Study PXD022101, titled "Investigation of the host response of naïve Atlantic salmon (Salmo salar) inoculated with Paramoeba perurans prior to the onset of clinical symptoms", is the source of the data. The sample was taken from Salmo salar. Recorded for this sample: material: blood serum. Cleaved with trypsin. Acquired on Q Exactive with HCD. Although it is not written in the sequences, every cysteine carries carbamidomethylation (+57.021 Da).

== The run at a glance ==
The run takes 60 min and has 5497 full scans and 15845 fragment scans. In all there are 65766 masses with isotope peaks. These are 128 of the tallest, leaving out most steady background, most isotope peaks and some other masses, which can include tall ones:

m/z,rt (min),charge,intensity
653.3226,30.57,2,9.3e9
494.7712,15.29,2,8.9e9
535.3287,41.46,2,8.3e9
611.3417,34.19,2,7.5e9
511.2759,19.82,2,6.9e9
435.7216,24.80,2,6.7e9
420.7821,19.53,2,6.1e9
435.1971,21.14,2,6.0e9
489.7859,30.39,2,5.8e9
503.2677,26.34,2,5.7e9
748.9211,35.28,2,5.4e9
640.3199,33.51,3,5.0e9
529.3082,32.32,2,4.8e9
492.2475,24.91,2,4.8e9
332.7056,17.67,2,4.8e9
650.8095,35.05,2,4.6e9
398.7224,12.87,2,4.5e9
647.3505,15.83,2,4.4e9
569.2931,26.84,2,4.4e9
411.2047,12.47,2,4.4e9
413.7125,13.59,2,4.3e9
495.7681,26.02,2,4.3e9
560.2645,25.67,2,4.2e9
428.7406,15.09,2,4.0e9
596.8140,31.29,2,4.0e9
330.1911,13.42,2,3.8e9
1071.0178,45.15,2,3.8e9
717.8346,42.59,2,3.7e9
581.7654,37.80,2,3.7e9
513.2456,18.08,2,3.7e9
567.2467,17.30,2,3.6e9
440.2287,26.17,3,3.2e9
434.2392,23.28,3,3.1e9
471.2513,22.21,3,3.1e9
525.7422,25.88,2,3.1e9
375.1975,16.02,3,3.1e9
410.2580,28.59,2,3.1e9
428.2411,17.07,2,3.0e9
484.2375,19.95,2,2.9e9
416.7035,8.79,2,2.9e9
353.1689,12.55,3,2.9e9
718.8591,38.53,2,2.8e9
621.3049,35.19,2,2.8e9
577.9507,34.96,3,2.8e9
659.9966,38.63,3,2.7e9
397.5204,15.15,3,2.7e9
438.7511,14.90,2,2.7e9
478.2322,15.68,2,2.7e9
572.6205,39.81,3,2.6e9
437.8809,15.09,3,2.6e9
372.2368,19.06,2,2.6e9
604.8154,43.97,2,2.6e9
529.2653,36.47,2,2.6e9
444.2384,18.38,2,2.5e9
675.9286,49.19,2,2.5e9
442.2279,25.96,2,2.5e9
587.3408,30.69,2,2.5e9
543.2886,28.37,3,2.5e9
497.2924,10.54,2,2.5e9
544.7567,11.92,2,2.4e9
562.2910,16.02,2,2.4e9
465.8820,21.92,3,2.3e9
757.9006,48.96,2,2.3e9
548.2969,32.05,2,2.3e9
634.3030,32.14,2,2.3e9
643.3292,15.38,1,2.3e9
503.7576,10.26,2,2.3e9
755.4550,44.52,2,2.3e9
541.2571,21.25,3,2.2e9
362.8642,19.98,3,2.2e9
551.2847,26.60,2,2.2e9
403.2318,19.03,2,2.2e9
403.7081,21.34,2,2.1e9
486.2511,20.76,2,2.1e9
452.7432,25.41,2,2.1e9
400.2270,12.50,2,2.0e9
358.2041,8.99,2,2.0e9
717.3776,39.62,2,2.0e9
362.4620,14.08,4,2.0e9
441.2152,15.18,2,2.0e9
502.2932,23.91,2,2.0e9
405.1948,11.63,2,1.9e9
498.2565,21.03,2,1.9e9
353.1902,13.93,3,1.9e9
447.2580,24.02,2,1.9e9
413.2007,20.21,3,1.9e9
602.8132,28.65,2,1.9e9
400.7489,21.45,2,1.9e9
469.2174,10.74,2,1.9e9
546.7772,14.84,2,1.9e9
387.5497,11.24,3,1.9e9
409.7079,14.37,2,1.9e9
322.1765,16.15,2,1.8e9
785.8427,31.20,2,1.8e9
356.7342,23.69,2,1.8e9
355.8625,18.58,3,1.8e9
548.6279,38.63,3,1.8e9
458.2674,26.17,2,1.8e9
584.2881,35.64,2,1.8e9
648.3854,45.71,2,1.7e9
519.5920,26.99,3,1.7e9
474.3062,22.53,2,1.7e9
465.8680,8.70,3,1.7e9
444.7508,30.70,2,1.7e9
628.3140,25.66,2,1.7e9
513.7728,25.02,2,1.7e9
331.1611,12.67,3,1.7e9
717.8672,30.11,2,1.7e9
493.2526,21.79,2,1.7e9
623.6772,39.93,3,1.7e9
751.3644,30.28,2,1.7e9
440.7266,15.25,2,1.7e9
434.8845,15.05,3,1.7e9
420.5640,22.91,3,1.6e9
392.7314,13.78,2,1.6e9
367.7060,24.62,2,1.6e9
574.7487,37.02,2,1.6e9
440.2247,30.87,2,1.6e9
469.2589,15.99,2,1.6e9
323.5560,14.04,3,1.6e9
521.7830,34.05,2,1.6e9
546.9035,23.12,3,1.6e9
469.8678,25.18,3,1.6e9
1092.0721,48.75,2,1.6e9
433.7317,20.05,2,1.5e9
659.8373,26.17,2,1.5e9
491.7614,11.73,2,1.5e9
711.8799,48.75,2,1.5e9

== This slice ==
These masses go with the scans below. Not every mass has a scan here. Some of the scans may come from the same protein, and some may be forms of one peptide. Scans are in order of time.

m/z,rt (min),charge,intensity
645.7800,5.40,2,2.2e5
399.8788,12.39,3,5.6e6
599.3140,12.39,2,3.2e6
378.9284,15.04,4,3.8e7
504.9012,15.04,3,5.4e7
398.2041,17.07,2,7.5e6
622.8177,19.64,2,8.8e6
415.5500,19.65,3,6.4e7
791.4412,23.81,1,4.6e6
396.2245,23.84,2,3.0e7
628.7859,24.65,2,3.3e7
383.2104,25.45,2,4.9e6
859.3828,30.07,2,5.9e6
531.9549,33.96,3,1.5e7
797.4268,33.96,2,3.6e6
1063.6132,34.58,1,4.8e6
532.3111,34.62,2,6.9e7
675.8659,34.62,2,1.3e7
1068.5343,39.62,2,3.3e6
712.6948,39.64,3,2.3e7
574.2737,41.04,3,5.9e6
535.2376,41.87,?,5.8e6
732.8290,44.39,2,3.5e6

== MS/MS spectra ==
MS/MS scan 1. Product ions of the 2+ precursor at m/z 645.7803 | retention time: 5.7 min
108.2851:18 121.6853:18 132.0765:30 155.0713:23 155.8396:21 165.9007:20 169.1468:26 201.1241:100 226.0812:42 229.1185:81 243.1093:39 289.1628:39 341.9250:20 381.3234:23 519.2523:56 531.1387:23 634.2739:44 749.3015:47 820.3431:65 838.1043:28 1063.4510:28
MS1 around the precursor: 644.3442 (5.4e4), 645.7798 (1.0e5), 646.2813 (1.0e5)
Peak annotations: 289.1628 [y2]; 519.2523 [y4]; 634.2739 [y5]; 749.3015 [y6]; 820.3431 [y7]; 229.1185 [b2]; 201.1241 [a2]; 243.1093 [internal NQ]
Peptide call: VENQADDTENR, secure

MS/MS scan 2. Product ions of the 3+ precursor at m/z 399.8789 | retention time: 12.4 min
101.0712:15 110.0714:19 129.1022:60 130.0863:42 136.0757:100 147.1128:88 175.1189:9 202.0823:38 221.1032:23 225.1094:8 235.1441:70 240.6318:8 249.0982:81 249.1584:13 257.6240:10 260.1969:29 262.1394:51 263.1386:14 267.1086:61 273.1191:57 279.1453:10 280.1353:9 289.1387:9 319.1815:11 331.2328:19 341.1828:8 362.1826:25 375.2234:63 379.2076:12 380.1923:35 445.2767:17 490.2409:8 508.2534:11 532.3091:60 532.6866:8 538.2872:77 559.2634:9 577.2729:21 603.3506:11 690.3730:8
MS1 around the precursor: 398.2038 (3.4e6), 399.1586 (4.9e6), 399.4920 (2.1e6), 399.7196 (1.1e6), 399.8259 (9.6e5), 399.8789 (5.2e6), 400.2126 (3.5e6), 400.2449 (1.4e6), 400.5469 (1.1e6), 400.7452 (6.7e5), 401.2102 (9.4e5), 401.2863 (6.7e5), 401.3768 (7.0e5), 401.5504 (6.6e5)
Peak annotations: 147.1128 [y1]; 260.1969 [y2]; 331.2328 [y3]; 445.2767 [y4]; 532.3091 [y5]; 603.3506 [y6]; 690.3730 [y7]; 267.1086 [b2]; 380.1923 [b3]; 508.2534 [b4]; 129.1022 [y1-H2O]; 130.0863 [y1-NH3]; 249.0982 [b2-H2O]; 362.1826 [b3-H2O]; 490.2409 [b4-H2O]; 577.2729 [b5-H2O]; 289.1387 [b5-H2O 2+]; 202.0823 [internal SN]; 273.1191 [internal ASN]; 379.2076 [internal HIQ]; 101.0712 [immonium Q]; 110.0714 [immonium H]
Peptide call: EHIQSASNALK, secure

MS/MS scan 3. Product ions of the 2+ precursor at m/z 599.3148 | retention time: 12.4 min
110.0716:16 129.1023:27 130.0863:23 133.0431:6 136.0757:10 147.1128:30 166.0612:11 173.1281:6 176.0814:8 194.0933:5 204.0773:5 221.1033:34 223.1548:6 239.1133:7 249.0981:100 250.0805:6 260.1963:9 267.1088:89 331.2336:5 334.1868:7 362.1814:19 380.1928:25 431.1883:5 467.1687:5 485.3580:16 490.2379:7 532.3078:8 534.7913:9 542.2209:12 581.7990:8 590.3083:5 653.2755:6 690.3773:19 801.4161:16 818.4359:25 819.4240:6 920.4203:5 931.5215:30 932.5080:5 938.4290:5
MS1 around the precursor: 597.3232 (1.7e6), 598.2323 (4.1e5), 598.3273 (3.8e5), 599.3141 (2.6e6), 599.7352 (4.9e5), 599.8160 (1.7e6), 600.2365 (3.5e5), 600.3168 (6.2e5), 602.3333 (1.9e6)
Same neutral mass as scan 2, in a different charge state and at about the same time. Recurring here: scan 2's b2, b3, y1, y2, y3, y5 and y7.
Peak annotations: 147.1128 [y1]; 260.1963 [y2]; 331.2336 [y3]; 532.3078 [y5]; 690.3773 [y7]; 818.4359 [y8]; 931.5215 [y9]; 534.7913 [y10 2+]; 267.1088 [b2]; 380.1928 [b3]; 938.4290 [b9]; 129.1023 [y1-H2O]; 130.0863 [y1-NH3]; 801.4161 [y8-NH3]; 249.0981 [b2-H2O]; 362.1814 [b3-H2O]; 490.2379 [b4-H2O]; 920.4203 [b9-H2O]; 239.1133 [a2]; 590.3083 [parent-H2O 2+]; 110.0716 [immonium H]
Peptide call: EHIQSASNALK, secure

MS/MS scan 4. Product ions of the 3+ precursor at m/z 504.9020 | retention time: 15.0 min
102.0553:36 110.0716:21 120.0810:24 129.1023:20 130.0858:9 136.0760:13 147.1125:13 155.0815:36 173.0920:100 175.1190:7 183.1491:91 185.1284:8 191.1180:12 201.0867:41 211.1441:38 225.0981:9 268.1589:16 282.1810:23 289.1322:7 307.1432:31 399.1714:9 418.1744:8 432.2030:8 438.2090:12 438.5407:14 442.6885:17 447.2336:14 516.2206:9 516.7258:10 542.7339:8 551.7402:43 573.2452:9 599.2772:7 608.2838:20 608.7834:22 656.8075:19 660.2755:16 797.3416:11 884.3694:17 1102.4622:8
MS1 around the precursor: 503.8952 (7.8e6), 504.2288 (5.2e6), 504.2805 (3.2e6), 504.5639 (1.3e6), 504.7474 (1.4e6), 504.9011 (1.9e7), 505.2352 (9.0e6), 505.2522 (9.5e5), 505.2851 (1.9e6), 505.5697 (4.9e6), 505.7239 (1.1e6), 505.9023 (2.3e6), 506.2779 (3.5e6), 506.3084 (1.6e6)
Peak annotations: 147.1125 [y1]; 307.1432 [y2]; 573.2452 [y4]; 660.2755 [y5]; 797.3416 [y6]; 399.1714 [y6 2+]; 884.3694 [y7]; 442.6885 [y7 2+]; 516.2206 [y8 2+]; 1102.4622 [y9]; 551.7402 [y9 2+]; 608.2838 [y10 2+]; 656.8075 [y11 2+]; 438.2090 [y11 3+]; 201.0867 [b2]; 129.1023 [y1-H2O]; 130.0858 [y1-NH3]; 289.1322 [y2-H2O]; 418.1744 [y3-H2O]; 542.7339 [y9-H2O 2+]; 599.2772 [y10-H2O 2+]; 173.0920 [a2]; 183.1491 [internal PL-CO]; 185.1284 [internal LA]; 211.1441 [internal PL]; 225.0981 [internal SH]; 282.1810 [internal PLA]; 102.0553 [immonium E]; 110.0716 [immonium H]; 120.0810 [immonium F]; 438.5407 [y11 3+ 13C]; 516.7258 [y8 2+ 13C]; 608.7834 [y10 2+ 13C]
Peptide call: AEPLAFSHSHECK, secure

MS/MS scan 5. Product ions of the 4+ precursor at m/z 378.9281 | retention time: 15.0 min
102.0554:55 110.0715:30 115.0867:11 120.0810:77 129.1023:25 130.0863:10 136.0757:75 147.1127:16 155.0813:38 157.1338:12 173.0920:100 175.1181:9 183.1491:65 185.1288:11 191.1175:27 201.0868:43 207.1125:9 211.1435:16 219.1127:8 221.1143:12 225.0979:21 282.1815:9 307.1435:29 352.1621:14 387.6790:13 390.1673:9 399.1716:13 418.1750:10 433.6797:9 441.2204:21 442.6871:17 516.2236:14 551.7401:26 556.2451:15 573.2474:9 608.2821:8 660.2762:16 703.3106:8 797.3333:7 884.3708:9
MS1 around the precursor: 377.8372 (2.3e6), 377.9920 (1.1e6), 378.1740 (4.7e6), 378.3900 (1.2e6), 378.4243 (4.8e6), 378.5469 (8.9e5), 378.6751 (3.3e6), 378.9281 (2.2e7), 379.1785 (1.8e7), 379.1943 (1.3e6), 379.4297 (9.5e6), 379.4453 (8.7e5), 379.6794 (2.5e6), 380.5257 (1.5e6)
Same neutral mass as scan 4, in a different charge state and at about the same time. Shared peaks include that scan's y5, y6, y6 2+, y7, y7 2+, y8 2+, y9 2+ and y10 2+.
Peak annotations: 147.1127 [y1]; 307.1435 [y2]; 573.2474 [y4]; 660.2762 [y5]; 797.3333 [y6]; 399.1716 [y6 2+]; 884.3708 [y7]; 442.6871 [y7 2+]; 516.2236 [y8 2+]; 551.7401 [y9 2+]; 608.2821 [y10 2+]; 201.0868 [b2]; 129.1023 [y1-H2O]; 130.0863 [y1-NH3]; 418.1750 [y3-H2O]; 390.1673 [y6-H2O 2+]; 433.6797 [y7-H2O 2+]; 173.0920 [a2]; 157.1338 [internal LA-CO]; 183.1491 [internal PL-CO]; 185.1288 [internal LA]; 191.1175 [internal AF-CO]; 211.1435 [internal PL]; 219.1127 [internal AF]; 225.0979 [internal SH]; 282.1815 [internal PLA]; 102.0554 [immonium E]; 110.0715 [immonium H]; 120.0810 [immonium F]
Peptide call: AEPLAFSHSHECK, secure

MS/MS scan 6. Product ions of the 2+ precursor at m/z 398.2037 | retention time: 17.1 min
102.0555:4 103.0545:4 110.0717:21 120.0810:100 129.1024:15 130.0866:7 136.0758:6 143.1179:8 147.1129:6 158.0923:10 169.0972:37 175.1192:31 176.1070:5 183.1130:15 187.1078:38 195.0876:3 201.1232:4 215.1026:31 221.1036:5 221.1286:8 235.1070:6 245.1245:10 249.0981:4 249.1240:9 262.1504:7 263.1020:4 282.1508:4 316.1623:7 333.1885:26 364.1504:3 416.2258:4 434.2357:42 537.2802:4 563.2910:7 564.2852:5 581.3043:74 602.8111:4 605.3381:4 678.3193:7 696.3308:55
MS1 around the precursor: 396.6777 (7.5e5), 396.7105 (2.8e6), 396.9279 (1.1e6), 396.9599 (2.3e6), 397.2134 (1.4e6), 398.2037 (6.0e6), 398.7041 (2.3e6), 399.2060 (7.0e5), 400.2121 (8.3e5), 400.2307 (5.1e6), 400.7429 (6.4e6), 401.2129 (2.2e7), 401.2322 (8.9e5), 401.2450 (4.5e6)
Peak annotations: 175.1192 [y1]; 262.1504 [y2]; 333.1885 [y3]; 434.2357 [y4]; 581.3043 [y5]; 696.3308 [y6]; 215.1026 [b2]; 158.0923 [y1-NH3]; 245.1245 [y2-NH3]; 316.1623 [y3-NH3]; 416.2258 [y4-H2O]; 563.2910 [y5-H2O]; 282.1508 [y5-H2O 2+]; 678.3193 [y6-H2O]; 187.1078 [a2]; 221.1286 [internal FT-CO]; 235.1070 [internal DF-CO]; 249.1240 [internal FT]; 263.1020 [internal DF]; 364.1504 [internal DFT]; 120.0810 [immonium F]
Peptide call: VDFTASR, secure

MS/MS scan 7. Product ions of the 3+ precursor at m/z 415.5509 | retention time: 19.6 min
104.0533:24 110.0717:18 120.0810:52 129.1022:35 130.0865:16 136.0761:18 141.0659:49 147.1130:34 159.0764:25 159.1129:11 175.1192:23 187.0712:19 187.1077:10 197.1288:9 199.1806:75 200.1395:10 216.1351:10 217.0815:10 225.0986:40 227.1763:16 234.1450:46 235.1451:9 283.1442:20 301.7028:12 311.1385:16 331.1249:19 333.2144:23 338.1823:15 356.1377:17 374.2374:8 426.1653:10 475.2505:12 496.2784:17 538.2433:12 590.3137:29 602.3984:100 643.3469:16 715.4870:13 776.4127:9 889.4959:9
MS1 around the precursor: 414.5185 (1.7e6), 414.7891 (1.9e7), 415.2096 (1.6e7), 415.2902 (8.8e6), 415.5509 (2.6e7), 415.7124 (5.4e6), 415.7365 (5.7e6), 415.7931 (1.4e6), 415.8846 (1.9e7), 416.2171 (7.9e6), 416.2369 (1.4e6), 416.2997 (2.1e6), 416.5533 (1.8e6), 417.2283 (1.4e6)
Peak annotations: 147.1130 [y1]; 374.2374 [y3]; 590.3137 [y5]; 776.4127 [y7]; 889.4959 [y8]; 356.1377 [b3]; 129.1022 [y1-H2O]; 130.0865 [y1-NH3]; 538.2433 [b5-H2O]; 104.0533 [immonium M]; 110.0717 [immonium H]
Peptide call: MSHLSVSENIK, probable

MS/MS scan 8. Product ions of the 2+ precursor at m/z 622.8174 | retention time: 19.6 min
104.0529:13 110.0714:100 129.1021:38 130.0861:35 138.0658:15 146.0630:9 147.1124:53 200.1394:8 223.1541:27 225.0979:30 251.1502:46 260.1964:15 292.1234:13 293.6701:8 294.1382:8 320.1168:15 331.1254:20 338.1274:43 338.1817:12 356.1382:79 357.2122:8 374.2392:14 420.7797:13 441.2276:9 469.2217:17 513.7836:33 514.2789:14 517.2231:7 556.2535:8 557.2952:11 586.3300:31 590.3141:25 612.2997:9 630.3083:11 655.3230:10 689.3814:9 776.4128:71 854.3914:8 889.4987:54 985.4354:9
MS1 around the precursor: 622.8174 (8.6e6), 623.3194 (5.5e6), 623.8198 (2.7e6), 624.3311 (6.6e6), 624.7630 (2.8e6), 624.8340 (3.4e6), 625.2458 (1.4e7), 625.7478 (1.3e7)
The same neutral mass as scan 7, in a different charge state and at about the same time. Shared peaks include scan 7's b3, y1, y3, y5, y7 and y8.
Peak annotations: 147.1124 [y1]; 260.1964 [y2]; 374.2392 [y3]; 590.3141 [y5]; 689.3814 [y6]; 776.4128 [y7]; 889.4987 [y8]; 513.7836 [y9 2+]; 557.2952 [y10 2+]; 356.1382 [b3]; 469.2217 [b4]; 556.2535 [b5]; 655.3230 [b6]; 985.4354 [b9]; 129.1021 [y1-H2O]; 130.0861 [y1-NH3]; 357.2122 [y3-NH3]; 338.1274 [b3-H2O]; 441.2276 [a4]; 223.1541 [internal HL-CO]; 225.0979 [internal SH]; 251.1502 [internal HL]; 331.1254 [internal SEN]; 338.1817 [internal SHL]; 104.0529 [immonium M]; 110.0714 [immonium H]
Peptide call: MSHLSVSENIK, secure

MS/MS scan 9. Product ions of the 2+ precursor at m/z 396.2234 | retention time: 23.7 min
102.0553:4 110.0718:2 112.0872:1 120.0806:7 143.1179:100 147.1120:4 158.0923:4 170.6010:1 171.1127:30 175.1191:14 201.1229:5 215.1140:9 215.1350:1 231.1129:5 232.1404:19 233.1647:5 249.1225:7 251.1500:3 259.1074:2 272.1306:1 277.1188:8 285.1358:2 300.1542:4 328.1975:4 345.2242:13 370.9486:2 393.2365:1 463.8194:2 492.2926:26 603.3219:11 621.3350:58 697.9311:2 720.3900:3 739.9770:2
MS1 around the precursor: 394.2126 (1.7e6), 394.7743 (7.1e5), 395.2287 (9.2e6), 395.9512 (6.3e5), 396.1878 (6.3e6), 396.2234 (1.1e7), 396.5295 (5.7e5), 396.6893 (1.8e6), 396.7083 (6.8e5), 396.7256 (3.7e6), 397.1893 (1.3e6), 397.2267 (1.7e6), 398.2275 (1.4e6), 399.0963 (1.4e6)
Peak annotations: 175.1191 [y1]; 232.1404 [y2]; 345.2242 [y3]; 492.2926 [y4]; 621.3350 [y5]; 171.1127 [b2]; 300.1542 [b3]; 158.0923 [y1-NH3]; 215.1140 [y2-NH3]; 328.1975 [y3-NH3]; 603.3219 [y5-H2O]; 143.1179 [a2]; 249.1225 [internal EF-CO]; 259.1074 [internal EF-H2O]; 277.1188 [internal EF]; 102.0553 [immonium E]; 112.0872 [immonium R-NH3]; 120.0806 [immonium F]
Peptide call: AVEFIGR, secure

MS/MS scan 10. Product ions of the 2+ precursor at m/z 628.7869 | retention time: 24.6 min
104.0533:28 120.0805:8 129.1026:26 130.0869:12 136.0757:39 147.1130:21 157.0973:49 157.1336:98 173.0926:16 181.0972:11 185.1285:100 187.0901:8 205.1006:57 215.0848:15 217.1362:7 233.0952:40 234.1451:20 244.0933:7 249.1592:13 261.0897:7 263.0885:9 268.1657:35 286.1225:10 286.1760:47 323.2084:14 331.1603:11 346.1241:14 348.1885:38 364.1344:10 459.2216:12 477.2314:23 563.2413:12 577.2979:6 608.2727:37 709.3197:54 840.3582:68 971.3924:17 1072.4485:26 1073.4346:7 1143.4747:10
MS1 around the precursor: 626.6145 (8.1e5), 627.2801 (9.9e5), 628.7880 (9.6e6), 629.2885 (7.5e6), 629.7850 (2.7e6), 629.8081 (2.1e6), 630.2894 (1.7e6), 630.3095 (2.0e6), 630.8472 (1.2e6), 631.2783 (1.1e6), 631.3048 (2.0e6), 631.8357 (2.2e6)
Peak annotations: 147.1130 [y1]; 234.1451 [y2]; 348.1885 [y3]; 477.2314 [y4]; 608.2727 [y5]; 709.3197 [y6]; 840.3582 [y7]; 971.3924 [y8]; 1072.4485 [y9]; 185.1285 [b2]; 286.1760 [b3]; 129.1026 [y1-H2O]; 130.0869 [y1-NH3]; 331.1603 [y3-NH3]; 459.2216 [y4-H2O]; 563.2413 [y10-H2O 2+]; 268.1657 [b3-H2O]; 157.1336 [a2]; 173.0926 [internal AT]; 205.1006 [internal TM-CO]; 215.0848 [internal TM-H2O]; 233.0952 [internal TM]; 244.0933 [internal EN]; 261.0897 [internal ME]; 263.0885 [internal MM]; 346.1241 [internal TMM-H2O]; 364.1344 [internal TMM]; 104.0533 [immonium M]
Peptide call: IATMMTMENSK, secure

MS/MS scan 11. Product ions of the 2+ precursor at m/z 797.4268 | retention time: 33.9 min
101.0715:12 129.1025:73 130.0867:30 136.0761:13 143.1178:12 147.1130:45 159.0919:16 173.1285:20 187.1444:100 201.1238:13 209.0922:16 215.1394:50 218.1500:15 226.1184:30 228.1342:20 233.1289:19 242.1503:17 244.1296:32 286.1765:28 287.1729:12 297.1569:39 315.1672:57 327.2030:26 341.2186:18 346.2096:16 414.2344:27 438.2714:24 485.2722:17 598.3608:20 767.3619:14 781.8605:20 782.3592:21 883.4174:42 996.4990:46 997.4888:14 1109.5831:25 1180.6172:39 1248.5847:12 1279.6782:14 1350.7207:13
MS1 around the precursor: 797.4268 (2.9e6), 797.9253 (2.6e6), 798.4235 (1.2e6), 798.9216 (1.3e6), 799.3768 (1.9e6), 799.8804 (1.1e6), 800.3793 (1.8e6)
Peak annotations: 147.1130 [y1]; 218.1500 [y2]; 346.2096 [y3]; 883.4174 [y8]; 996.4990 [y9]; 1109.5831 [y10]; 1180.6172 [y11]; 1279.6782 [y12]; 1350.7207 [y13]; 244.1296 [b2]; 315.1672 [b3]; 414.2344 [b4]; 485.2722 [b5]; 598.3608 [b6]; 129.1025 [y1-H2O]; 130.0867 [y1-NH3]; 201.1238 [y2-NH3]; 226.1184 [b2-H2O]; 297.1569 [b3-H2O]; 287.1729 [a3]; 242.1503 [internal AVA]; 101.0715 [immonium Q]
Peptide call: DKAVAILSTSFDQAK, secure

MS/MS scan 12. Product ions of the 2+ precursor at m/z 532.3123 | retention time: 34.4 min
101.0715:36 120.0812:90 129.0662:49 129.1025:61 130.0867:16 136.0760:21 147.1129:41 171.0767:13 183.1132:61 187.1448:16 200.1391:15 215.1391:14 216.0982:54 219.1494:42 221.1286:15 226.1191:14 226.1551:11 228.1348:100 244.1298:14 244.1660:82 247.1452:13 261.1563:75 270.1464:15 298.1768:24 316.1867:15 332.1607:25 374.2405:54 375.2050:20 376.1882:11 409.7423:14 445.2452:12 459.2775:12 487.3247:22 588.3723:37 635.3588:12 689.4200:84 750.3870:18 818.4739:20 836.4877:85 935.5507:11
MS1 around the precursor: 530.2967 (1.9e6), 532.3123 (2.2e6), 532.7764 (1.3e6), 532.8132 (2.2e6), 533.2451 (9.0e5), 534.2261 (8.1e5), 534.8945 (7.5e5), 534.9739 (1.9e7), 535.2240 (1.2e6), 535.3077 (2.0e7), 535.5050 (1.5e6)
Peak annotations: 147.1129 [y1]; 261.1563 [y2]; 374.2405 [y3]; 487.3247 [y4]; 588.3723 [y5]; 689.4200 [y6]; 836.4877 [y7]; 935.5507 [y8]; 129.0662 [b2]; 228.1348 [b3]; 375.2050 [b4]; 129.1025 [y1-H2O]; 130.0867 [y1-NH3]; 244.1298 [y2-NH3]; 818.4739 [y7-H2O]; 409.7423 [y7-H2O 2+]; 459.2775 [y8-H2O 2+]; 101.0715 [a2]; 200.1391 [a3]; 187.1448 [internal TI-CO]; 215.1391 [internal TI]; 219.1494 [internal VF-CO]; 247.1452 [internal VF]; 298.1768 [internal TTI-H2O]; 316.1867 [internal TTI]; 120.0812 [immonium F]
Peptide call: GAVFTTILNK, secure

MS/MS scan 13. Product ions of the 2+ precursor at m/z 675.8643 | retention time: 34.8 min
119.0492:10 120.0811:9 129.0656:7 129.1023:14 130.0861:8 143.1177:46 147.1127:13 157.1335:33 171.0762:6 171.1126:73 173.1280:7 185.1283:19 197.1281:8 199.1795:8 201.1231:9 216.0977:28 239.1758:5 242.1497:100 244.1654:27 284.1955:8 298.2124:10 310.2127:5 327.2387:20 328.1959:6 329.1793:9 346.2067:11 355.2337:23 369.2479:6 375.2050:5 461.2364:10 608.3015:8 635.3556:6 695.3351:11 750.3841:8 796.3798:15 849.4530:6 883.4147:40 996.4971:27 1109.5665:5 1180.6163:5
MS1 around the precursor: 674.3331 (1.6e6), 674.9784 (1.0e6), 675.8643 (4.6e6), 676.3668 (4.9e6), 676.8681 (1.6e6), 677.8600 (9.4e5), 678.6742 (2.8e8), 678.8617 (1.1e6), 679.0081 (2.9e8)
Against scan 11, the neutral mass is about 243.12 Da lighter. Shared peaks include that scan's y1, y3, y8, y9 and y11. Shifted by that mass: scan 11's b4 to 171.1126 (b2 here), b5 to 242.1497 (b3 here), b6 to 355.2337 (b4 here).
Peak annotations: 147.1127 [y1]; 346.2067 [y3]; 461.2364 [y4]; 608.3015 [y5]; 695.3351 [y6]; 796.3798 [y7]; 883.4147 [y8]; 996.4971 [y9]; 1180.6163 [y11]; 171.1126 [b2]; 242.1497 [b3]; 355.2337 [b4]; 129.1023 [y1-H2O]; 130.0861 [y1-NH3]; 201.1231 [y2-NH3]; 328.1959 [y3-H2O]; 329.1793 [y3-NH3]; 143.1177 [a2]; 327.2387 [a4]; 157.1335 [internal AI-CO]; 185.1283 [internal AI]; 284.1955 [internal VAI]; 298.2124 [internal AIL]; 120.0811 [immonium F]
Peptide call: AVAILSTSFDQAK, secure

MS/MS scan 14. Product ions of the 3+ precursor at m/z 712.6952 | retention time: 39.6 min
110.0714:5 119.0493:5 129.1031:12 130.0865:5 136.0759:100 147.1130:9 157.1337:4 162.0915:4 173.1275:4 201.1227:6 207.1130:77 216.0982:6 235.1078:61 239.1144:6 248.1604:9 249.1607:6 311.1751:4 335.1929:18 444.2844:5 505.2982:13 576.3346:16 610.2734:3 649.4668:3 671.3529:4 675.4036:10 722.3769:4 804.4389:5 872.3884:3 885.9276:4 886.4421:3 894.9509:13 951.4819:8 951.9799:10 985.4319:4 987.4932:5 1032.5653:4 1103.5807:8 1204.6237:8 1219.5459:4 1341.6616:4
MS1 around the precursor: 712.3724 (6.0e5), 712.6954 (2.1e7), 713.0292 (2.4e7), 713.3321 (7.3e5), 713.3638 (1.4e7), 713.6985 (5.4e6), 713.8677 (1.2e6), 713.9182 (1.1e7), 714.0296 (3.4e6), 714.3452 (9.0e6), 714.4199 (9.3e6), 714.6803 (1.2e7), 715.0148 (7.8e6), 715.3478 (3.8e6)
Peak annotations: 147.1130 [y1]; 248.1604 [y2]; 335.1929 [y3]; 505.2982 [y5]; 576.3346 [y6]; 675.4036 [y7]; 804.4389 [y8]; 1032.5653 [y10]; 671.3529 [y13 2+]; 894.9509 [y17 2+]; 951.4819 [y18 2+]; 235.1078 [b2]; 1219.5459 [b11]; 610.2734 [b11 2+]; 129.1031 [y1-H2O]; 130.0865 [y1-NH3]; 207.1130 [a2]; 173.1275 [internal LS-CO]; 201.1227 [internal LS]; 216.0982 [internal SQ]; 239.1144 [internal TH]; 110.0714 [immonium H]; 136.0759 [immonium Y]; 951.9799 [y18 2+ 13C]
Peptide call: YALSQMTHTADLEVAGLSTK, secure

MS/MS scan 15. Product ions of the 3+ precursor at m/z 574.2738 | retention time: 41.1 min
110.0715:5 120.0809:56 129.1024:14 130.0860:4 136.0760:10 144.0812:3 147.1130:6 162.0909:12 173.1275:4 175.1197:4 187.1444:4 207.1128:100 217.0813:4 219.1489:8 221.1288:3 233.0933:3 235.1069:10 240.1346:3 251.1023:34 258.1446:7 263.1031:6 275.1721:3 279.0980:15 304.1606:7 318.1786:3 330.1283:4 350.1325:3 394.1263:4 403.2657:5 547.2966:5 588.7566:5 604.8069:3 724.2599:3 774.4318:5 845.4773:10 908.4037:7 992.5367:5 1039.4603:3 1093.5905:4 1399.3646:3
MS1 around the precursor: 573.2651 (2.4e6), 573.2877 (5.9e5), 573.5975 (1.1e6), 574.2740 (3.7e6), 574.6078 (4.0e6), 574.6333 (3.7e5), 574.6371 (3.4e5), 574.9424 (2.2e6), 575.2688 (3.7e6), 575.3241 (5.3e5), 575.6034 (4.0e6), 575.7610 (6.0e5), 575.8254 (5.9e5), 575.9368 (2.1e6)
Peak annotations: 147.1130 [y1]; 275.1721 [y2]; 403.2657 [y3]; 774.4318 [y6]; 845.4773 [y7]; 992.5367 [y8]; 1093.5905 [y9]; 547.2966 [y9 2+]; 604.8069 [y10 2+]; 235.1069 [b2]; 350.1325 [b3]; 129.1024 [y1-H2O]; 130.0860 [y1-NH3]; 258.1446 [y2-NH3]; 207.1128 [a2]; 217.0813 [internal DT]; 251.1023 [internal DY-CO]; 263.1031 [internal FD]; 279.0980 [internal DY]; 330.1283 [internal AEE]; 394.1263 [internal DYD]; 120.0809 [immonium F]; 136.0760 [immonium Y]
Peptide call: SFDYDTFAEELKQK, secure

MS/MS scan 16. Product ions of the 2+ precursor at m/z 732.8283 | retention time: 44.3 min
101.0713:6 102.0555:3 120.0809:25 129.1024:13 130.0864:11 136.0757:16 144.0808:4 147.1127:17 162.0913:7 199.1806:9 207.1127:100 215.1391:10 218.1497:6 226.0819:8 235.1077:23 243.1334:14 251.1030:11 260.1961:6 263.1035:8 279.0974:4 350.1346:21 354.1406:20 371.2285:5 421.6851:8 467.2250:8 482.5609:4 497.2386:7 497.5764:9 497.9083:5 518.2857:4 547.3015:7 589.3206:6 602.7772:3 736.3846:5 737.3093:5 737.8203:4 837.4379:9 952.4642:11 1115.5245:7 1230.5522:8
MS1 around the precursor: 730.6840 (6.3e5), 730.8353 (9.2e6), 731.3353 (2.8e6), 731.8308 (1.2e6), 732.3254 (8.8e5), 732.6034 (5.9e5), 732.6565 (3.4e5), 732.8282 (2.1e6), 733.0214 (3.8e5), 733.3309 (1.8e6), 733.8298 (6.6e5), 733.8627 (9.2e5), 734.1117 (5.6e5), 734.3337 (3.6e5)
Relative to scan 15, this peptide measures about 256.16 Da lighter. Recurring here: scan 15's b2, b3 and y1. Moved by the same mass: that scan's y6 to 518.2857 (y4 here), y7 to 589.3206 (y5 here), y8 to 736.3846 (y6 here), y9 to 837.4379 (y7 here).
Peak annotations: 147.1127 [y1]; 260.1961 [y2]; 518.2857 [y4]; 589.3206 [y5]; 736.3846 [y6]; 837.4379 [y7]; 952.4642 [y8]; 1115.5245 [y9]; 1230.5522 [y10]; 235.1077 [b2]; 350.1346 [b3]; 129.1024 [y1-H2O]; 130.0864 [y1-NH3]; 371.2285 [y3-H2O]; 207.1127 [a2]; 215.1391 [internal EL-CO]; 243.1334 [internal EL]; 251.1030 [internal DY-CO]; 263.1035 [internal FD]; 279.0974 [internal DY]; 102.0555 [immonium E]; 120.0809 [immonium F]; 136.0757 [immonium Y]
Peptide call: SFDYDTFAEELK, secure

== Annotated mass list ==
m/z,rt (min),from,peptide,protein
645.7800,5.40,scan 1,VENQADDTENR,Apolipoprotein B-100 (A0A1S3M854)
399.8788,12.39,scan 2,EHIQSASNALK,Apolipoprotein B-100 (A0A1S3M854)
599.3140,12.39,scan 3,EHIQSASNALK,Apolipoprotein B-100 (A0A1S3M854)
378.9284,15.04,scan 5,AEPLAFSHSHECK,Apolipoprotein B-100 (A0A1S3M854)
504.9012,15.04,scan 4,AEPLAFSHSHECK,Apolipoprotein B-100 (A0A1S3M854)
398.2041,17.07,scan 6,VDFTASR,Apolipoprotein B-100 (A0A1S3M854)
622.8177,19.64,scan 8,MSHLSVSENIK,Apolipoprotein B-100 (A0A1S3M854)
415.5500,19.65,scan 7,MSHLSVSENIK,Apolipoprotein B-100 (A0A1S3M854)
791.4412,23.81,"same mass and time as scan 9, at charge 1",AVEFIGR,Apolipoprotein B-100 (A0A1S3M854)
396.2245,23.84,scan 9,AVEFIGR,Apolipoprotein B-100 (A0A1S3M854)
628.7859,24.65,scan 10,IATMMTMENSK,Apolipoprotein B-100 (A0A1S3M854)
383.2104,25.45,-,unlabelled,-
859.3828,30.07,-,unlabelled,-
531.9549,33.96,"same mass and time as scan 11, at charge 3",DKAVAILSTSFDQAK,Apolipoprotein B-100 (A0A1S3M854)
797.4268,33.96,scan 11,DKAVAILSTSFDQAK,Apolipoprotein B-100 (A0A1S3M854)
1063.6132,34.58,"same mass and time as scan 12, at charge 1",GAVFTTILNK,Apolipoprotein B-100 (A0A1S3M854)
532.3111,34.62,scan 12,GAVFTTILNK,Apolipoprotein B-100 (A0A1S3M854)
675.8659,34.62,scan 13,AVAILSTSFDQAK,Apolipoprotein B-100 (A0A1S3M854)
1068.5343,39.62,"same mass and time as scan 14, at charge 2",YALSQMTHTADLEVAGLSTK,Apolipoprotein B-100 (A0A1S3M854)
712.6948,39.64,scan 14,YALSQMTHTADLEVAGLSTK,Apolipoprotein B-100 (A0A1S3M854)
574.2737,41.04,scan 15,SFDYDTFAEELKQK,Apolipoprotein B-100 (A0A1S3M854)
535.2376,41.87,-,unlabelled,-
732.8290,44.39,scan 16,SFDYDTFAEELK,Apolipoprotein B-100 (A0A1S3M854)

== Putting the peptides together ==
- Scans 1, 2, 3, 4, 5, 6, 7, 8, 9, 10, 11, 12, 13, 14, 15 and 16: 13 peptides of Apolipoprotein B-100 (LOC106571178, A0A1S3M854). These scans cover residues 1568-1574, 1581-1591, 1841-1860, 1917-1929, 1993-2002, 2043-2053, 2177-2187, 2234-2247, 2321-2331, 2638-2644 and 2710-2724 of its 3313 residues.